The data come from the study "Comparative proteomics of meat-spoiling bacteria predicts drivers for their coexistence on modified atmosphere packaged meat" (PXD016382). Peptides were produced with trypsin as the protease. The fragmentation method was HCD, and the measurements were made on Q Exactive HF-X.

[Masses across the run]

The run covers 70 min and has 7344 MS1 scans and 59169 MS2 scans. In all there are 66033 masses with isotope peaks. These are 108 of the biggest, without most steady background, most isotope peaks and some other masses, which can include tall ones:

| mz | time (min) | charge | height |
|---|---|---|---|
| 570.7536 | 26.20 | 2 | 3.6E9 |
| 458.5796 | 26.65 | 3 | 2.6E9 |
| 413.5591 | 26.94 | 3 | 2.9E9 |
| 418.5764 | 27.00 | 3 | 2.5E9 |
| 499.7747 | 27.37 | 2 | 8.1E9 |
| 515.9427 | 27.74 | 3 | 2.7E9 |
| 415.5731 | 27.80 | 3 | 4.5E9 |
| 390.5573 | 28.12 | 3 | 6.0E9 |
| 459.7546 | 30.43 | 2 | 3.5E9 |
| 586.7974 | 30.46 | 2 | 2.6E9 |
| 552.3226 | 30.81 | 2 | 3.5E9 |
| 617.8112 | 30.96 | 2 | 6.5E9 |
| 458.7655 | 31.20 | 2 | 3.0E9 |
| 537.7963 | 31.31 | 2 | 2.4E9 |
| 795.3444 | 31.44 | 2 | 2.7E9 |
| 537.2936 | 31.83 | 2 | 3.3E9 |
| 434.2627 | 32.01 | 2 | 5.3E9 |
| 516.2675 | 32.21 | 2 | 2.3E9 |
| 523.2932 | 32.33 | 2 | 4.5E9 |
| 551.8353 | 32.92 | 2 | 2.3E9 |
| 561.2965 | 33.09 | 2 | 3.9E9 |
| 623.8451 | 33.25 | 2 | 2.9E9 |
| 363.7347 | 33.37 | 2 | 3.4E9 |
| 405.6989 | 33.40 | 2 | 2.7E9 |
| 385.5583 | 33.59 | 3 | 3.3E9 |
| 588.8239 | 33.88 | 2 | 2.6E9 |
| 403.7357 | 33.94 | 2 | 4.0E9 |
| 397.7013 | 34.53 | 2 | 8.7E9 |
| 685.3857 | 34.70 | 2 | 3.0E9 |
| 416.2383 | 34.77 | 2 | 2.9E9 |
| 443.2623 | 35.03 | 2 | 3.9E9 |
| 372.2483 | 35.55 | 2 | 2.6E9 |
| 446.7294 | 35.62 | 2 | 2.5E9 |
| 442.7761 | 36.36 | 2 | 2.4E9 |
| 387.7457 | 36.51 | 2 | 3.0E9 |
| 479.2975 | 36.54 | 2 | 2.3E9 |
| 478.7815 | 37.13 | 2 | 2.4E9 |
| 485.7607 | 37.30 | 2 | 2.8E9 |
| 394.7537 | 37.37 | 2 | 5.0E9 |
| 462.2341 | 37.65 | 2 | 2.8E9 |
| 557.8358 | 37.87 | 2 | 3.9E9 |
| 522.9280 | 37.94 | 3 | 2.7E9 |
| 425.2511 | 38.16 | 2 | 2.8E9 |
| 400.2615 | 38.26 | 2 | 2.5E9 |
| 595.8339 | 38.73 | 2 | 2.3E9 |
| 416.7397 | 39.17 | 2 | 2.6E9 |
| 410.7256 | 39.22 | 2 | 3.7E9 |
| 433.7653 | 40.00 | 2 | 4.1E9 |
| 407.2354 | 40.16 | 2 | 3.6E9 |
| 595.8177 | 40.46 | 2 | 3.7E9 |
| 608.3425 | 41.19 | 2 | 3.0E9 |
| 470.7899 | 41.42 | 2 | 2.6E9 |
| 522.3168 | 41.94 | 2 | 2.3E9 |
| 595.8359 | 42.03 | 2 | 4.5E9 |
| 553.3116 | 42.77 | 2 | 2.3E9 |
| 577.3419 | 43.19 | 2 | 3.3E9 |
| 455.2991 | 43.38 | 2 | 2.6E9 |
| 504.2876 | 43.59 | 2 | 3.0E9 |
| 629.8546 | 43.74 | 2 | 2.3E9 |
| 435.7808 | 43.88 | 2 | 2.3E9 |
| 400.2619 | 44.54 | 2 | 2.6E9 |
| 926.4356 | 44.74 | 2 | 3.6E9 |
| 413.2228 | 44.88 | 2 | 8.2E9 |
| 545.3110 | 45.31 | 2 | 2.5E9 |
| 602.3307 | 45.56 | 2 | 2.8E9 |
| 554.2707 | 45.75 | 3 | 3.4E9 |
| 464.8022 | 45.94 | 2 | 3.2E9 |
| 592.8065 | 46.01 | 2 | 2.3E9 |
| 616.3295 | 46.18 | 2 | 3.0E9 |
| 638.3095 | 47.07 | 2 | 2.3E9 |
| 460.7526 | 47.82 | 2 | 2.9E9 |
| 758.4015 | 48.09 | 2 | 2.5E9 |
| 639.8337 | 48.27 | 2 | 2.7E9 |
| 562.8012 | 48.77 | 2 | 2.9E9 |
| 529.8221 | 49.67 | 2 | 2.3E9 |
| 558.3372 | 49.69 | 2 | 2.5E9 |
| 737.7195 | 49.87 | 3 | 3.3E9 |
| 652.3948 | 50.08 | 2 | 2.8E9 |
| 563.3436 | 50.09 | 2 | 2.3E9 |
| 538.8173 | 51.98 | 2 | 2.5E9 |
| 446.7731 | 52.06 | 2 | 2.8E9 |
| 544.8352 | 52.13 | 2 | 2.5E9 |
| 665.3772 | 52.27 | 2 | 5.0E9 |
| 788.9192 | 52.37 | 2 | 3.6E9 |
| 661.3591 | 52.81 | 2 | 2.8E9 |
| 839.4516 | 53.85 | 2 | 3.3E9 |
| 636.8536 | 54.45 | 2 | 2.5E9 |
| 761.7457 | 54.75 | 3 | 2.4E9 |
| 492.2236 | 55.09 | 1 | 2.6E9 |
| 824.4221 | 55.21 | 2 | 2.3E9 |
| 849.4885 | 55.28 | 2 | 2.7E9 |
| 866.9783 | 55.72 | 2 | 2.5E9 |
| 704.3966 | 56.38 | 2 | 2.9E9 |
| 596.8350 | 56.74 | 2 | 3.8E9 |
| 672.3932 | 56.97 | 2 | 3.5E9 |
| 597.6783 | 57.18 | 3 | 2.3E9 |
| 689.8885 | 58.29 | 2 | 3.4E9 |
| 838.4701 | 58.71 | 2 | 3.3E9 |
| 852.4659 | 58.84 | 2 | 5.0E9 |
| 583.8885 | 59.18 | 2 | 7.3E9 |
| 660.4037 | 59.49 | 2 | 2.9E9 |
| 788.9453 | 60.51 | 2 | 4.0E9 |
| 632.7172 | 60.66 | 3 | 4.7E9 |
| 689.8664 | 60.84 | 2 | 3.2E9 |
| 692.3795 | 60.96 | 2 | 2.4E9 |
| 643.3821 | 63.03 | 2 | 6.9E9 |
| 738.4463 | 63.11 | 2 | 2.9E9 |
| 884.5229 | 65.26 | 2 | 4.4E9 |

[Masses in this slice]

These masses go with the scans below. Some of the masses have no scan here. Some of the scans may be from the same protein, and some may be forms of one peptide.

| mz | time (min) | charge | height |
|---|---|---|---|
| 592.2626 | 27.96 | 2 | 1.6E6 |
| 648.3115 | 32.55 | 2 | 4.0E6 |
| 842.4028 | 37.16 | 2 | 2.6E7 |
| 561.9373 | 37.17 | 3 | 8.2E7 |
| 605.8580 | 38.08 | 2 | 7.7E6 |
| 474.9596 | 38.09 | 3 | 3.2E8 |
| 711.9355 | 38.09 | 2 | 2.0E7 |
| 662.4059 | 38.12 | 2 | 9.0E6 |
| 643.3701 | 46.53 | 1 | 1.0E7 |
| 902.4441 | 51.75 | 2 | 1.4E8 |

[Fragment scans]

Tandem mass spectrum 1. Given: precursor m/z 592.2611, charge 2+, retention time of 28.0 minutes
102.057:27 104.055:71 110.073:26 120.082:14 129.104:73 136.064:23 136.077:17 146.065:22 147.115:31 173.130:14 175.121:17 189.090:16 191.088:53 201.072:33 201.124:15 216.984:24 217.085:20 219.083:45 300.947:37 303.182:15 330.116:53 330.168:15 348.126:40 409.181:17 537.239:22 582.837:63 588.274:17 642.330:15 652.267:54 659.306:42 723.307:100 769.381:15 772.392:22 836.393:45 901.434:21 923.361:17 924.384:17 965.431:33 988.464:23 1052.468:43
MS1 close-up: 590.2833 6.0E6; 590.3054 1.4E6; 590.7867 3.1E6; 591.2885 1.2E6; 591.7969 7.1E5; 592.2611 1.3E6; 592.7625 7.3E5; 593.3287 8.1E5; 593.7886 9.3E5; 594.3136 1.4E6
Ion assignments: 723.31 [y6], 129.10 [y1-H2O], 104.06 [imm(M)], 652.27 [y5], 191.09 [a2], 330.12 [b3-H2O], 219.08 [b2], 836.39 [y7], 1052.47 [y9], 659.31 [y6-CH4SO], 348.13 [b3], 201.07 [b2-H2O], 965.43 [y8], 147.12 [y1], 102.06 [imm(E)], 988.46 [y9-CH4SO], 772.39 [y7-CH4SO], 537.24 [y4], 901.43 [y8-CH4SO], 217.09 [int SE], 409.18 [y3], 189.09 [int SE-CO], 330.17 [int SEL]
Top candidate: MSELADQM[+15.9949]DK - 99%
From: Phosphoglucosamine mutase (glmM, A0A1D2JTH2)

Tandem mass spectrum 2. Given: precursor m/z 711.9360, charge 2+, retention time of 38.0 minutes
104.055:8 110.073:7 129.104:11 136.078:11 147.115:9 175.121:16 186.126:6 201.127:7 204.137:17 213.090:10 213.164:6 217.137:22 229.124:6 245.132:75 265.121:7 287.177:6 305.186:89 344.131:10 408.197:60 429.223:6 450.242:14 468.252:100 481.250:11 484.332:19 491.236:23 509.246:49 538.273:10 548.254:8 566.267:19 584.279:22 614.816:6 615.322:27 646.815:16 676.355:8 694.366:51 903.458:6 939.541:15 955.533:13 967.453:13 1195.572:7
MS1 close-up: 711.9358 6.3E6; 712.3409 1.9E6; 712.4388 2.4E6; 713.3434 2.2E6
Ion assignments: 484.33 [y4], 175.12 [y1], 939.54 [b9], 955.53 [y9], 213.16 [b2]
Top candidate: VLVRPSGTEPLVR - 90%
From: Phosphoglucosamine mutase (glmM, A0A1D2JTH2)

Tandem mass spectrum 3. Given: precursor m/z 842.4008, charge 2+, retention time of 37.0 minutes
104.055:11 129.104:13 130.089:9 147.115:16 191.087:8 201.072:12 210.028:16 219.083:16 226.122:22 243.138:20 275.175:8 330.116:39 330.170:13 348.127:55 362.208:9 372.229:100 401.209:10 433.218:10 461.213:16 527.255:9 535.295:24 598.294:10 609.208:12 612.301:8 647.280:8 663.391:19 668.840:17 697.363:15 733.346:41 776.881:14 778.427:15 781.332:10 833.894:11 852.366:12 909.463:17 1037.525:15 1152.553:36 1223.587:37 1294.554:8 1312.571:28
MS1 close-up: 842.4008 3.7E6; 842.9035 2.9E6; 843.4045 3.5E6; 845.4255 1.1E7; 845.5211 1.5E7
Compared with scan 1, the neutral mass is about 500.28 Da heavier. Recurring here: that scan's b2, b3 and y1. Shifted by that mass: that scan's y3 to 909.46 (y7 here), y4 to 1037.53 (y8 here), y5 to 1152.55 (y9 here), y6 to 1223.59 (y10 here).
Ion assignments: 372.23 [y3], 348.13 [b3], 330.12 [b3-H2O], 1223.59 [y10], 1152.55 [y9], 1312.57 [b11], 535.30 [y4], 226.12 [int PQ], 243.14 [int EL], 663.39 [y5], 909.46 [y7], 668.84 [y11++], 147.12 [y1], 461.21 [b4], 219.08 [b2], 778.43 [y6], 1037.53 [y8], 776.88 [y13++], 129.10 [y1-H2O], 330.17 [int SEL], 201.07 [b2-H2O], 104.06 [imm(M)], 833.89 [precursor-NH3++], 433.22 [a4], 401.21 [int SELA], 130.09 [y1-NH3], 1294.55 [b11-H2O], 612.30 [y10++], 275.18 [y2], 647.28 [b6], 191.09 [a2]
Top candidate: MSELADQMDKYPQK - 99%
From: Phosphoglucosamine mutase (glmM, A0A1D2JTH2)

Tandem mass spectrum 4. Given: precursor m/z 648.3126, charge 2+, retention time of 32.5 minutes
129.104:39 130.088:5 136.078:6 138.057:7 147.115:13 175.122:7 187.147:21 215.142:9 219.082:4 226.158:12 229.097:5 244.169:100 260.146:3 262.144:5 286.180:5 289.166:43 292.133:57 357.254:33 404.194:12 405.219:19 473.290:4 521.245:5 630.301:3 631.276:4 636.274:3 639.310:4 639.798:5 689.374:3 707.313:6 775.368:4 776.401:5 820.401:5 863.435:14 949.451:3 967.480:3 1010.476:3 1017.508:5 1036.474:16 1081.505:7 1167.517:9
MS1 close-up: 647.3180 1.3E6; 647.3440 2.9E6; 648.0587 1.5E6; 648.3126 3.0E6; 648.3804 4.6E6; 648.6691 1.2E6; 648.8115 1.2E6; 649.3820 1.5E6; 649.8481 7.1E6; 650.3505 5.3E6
Ion assignments: 129.10 [y1-H2O], 1036.47 [y9], 147.12 [y1], 1167.52 [y10], 707.31 [y6], 262.14 [y2], 521.25 [y4], 639.80 [precursor-NH3++], 820.40 [y7], 130.09 [y1-NH3], 639.31 [precursor-H2O++], 260.15 [b2], 636.27 [y5], 949.45 [y8]
Top candidate: KMSELADQMDK - 99%
From: Phosphoglucosamine mutase (glmM, A0A1D2JTH2)
Further peaks fit a co-eluting peptide: TIAM[+15.9949]SSTDGLQR [z=2] - 175.12 [y1], 215.14 [b2], 286.18 [b3], 473.29 [y4], 776.40 [y7], 863.44 [y8], 1010.48 [y9], 1081.51 [y10]

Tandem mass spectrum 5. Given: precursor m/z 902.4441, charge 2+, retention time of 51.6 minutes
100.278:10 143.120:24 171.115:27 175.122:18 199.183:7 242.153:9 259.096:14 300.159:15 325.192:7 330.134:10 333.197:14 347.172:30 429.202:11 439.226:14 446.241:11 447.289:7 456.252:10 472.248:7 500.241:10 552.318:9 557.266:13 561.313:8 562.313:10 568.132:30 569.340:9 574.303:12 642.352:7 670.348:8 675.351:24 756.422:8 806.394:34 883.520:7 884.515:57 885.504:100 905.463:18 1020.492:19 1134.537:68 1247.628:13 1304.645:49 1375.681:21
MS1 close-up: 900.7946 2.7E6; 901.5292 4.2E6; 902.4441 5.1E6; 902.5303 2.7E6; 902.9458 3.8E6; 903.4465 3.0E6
Ion assignments: 1134.54 [y10], 1304.65 [y12], 806.39 [y7], 347.17 [y3], 171.12 [b2], 143.12 [a2], 675.35 [y6], 1375.68 [y13], 1020.49 [y9], 175.12 [y1], 905.46 [y8], 300.16 [b3], 259.10 [int EE], 557.27 [b6], 1247.63 [y11], 574.30 [y5], 429.20 [b4], 446.24 [y4], 330.13 [int EEA], 500.24 [b5], 242.15 [int AGI], 670.35 [b7], 472.25 [a5], 642.35 [a7]
Top candidate: GLEEAGINDVMTQVGDR - 99%
From: Phosphoglucosamine mutase (glmM, A0A1D2JTH2)

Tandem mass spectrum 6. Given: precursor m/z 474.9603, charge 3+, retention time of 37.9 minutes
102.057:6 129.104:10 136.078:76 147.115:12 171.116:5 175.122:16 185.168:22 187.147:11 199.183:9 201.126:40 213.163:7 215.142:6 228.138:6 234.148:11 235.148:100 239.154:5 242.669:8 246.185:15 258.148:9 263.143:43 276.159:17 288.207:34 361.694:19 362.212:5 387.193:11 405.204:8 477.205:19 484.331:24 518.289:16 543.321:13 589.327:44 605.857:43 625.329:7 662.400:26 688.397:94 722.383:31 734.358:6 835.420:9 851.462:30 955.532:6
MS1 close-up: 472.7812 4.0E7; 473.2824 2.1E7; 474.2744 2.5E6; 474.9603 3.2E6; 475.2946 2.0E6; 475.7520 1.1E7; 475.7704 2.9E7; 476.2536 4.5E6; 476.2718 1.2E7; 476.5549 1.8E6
The same neutral mass as scan 2, at another charge and at about the same time. The peaks in common include scan 2's b2, y1, y4 and y9.
Ion assignments: 605.86 [y11++], 662.40 [y12++], 484.33 [y4], 185.17 [a2], 175.12 [y1], 242.67 [y4++], 213.16 [b2], 955.53 [y9], 102.06 [imm(E)]
Top candidate: VLVRPSGTEPLVR - 90%
From: Phosphoglucosamine mutase (glmM, A0A1D2JTH2)
Further peaks fit a co-eluting peptide: VYVALEEK [z=2] - 147.12 [y1], 263.14 [b2], 276.16 [y2], 362.21 [b3], 405.20 [y3], 518.29 [y4], 589.33 [y5], 688.40 [y6], 851.46 [y7]

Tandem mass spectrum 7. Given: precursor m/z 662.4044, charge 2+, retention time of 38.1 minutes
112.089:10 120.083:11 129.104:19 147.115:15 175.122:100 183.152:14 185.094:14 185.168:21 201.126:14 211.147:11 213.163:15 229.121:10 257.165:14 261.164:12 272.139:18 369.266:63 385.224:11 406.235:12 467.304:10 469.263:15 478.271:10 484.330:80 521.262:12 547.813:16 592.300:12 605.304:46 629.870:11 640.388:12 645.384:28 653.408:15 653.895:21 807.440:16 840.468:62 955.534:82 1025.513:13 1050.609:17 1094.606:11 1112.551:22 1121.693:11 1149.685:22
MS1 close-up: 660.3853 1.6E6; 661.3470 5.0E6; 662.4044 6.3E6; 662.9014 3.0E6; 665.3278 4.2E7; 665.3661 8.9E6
Against scan 2, this peptide measures about 99.06 Da lighter. The two peak together, so the shorter may have broken off the longer in the ion source. The peaks in common include that scan's y1, y4 and y9. Moved by the same mass: that scan's b9 to 840.47 (b8 here).
Ion assignments: 175.12 [y1], 955.53 [y9], 484.33 [y4], 369.27 [b3], 840.47 [b8], 1149.69 [b11], 185.17 [a2], 1050.61 [b10], 547.81 [y10-NH3++], 213.16 [b2], 469.26 [b9++], 185.09 [int PS], 257.17 [y2-NH3], 183.15 [int PL-CO], 211.15 [int PL], 1094.61 [y10-NH3], 467.30 [y4-NH3], 478.27 [y9++], 112.09 [imm(R-NH3)]
Top candidate: LVRPSGTEPLVR - 99%
From: Phosphoglucosamine mutase (glmM, A0A1D2JTH2)

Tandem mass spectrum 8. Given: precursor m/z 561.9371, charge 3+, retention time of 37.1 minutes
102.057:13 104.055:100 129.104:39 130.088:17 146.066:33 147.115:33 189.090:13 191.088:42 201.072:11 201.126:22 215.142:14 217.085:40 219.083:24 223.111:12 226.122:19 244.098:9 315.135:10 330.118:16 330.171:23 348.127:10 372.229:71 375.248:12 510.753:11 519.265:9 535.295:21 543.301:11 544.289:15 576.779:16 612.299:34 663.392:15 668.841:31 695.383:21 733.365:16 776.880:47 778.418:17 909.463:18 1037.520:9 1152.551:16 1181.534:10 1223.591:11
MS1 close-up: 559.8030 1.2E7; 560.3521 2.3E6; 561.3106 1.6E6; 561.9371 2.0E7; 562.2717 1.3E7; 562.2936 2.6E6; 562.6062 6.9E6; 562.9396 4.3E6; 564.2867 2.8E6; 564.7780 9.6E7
Same neutral mass as scan 3, at another charge and at about the same time. Recurring here: that scan's y6, y7, y8, y9, y10, y10++, y11++ and y13++.
Ion assignments: 104.06 [imm(M)], 372.23 [y3], 776.88 [y13++], 191.09 [a2], 217.09 [int SE], 129.10 [y1-H2O], 612.30 [y10++], 147.12 [y1], 668.84 [y11++], 219.08 [b2], 330.17 [int SEL], 535.30 [y4], 226.12 [int PQ], 909.46 [y7], 778.42 [y6], 130.09 [y1-NH3], 733.37 [y12++], 1152.55 [y9], 576.78 [y9++], 330.12 [b3-H2O], 663.39 [y5], 189.09 [int SE-CO], 102.06 [imm(E)], 201.07 [b2-H2O], 510.75 [y8-NH3++], 1223.59 [y10], 348.13 [b3], 315.14 [int ADQ], 1037.52 [y8], 244.10 [int DQ], 519.27 [y8++]
Top candidate: MSELADQMDKYPQK - 99%
From: Phosphoglucosamine mutase (glmM, A0A1D2JTH2)

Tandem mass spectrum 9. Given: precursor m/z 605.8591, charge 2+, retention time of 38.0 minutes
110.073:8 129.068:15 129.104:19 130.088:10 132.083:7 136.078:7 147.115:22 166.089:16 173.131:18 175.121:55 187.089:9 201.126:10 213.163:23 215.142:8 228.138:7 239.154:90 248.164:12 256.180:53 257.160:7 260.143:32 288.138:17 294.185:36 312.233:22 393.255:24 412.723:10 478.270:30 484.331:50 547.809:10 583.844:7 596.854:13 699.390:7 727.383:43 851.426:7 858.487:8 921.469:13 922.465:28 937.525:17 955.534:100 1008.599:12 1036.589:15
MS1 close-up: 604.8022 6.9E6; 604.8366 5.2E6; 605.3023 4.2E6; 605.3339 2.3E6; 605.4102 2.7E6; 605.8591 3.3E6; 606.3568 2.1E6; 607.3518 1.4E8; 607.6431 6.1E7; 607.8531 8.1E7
Relative to scan 7, this peptide measures about 113.09 Da lighter. Recurring here: that scan's y1, y4, y9 and y9++. Shifted by that mass, divided by the ion's charge: that scan's b3 to 256.18 (b2 here), b8 to 727.38 (b7 here), b9++ to 412.72 (b8++ here), b10 to 937.53 (b9 here), b11 to 1036.59 (b10 here).
Ion assignments: 955.53 [y9], 239.15 [b2-NH3], 175.12 [y1], 256.18 [b2], 484.33 [y4], 727.38 [b7], 478.27 [y9++], 213.16 [int LV], 937.53 [b9], 1036.59 [b10], 596.85 [precursor-H2O++], 1008.60 [a10], 547.81 [y10-NH3++], 412.72 [b8++], 858.49 [y8], 699.39 [a7]
Top candidate: VRPSGTEPLVR - 99%
From: Phosphoglucosamine mutase (glmM, A0A1D2JTH2)

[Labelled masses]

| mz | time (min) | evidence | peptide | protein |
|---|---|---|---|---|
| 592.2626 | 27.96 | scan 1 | MSELADQM[+15.9949]DK | glmM |
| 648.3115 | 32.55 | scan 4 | KMSELADQMDK | glmM |
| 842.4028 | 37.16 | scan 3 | MSELADQMDKYPQK | glmM |
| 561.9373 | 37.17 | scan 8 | MSELADQMDKYPQK | glmM |
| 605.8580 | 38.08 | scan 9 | VRPSGTEPLVR | glmM |
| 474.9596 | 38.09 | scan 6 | VLVRPSGTEPLVR | glmM |
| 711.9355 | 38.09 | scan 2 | VLVRPSGTEPLVR | glmM |
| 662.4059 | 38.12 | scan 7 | LVRPSGTEPLVR | glmM |
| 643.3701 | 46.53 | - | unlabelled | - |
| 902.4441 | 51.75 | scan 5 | GLEEAGINDVMTQVGDR | glmM |

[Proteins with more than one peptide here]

- Scans 1, 2, 3, 4, 5, 6, 7, 8 and 9: 7 peptides of Phosphoglucosamine mutase (glmM, A0A1D2JTH2). These scans cover residues 295-311, 360-374 and 409-421 of its 449 residues.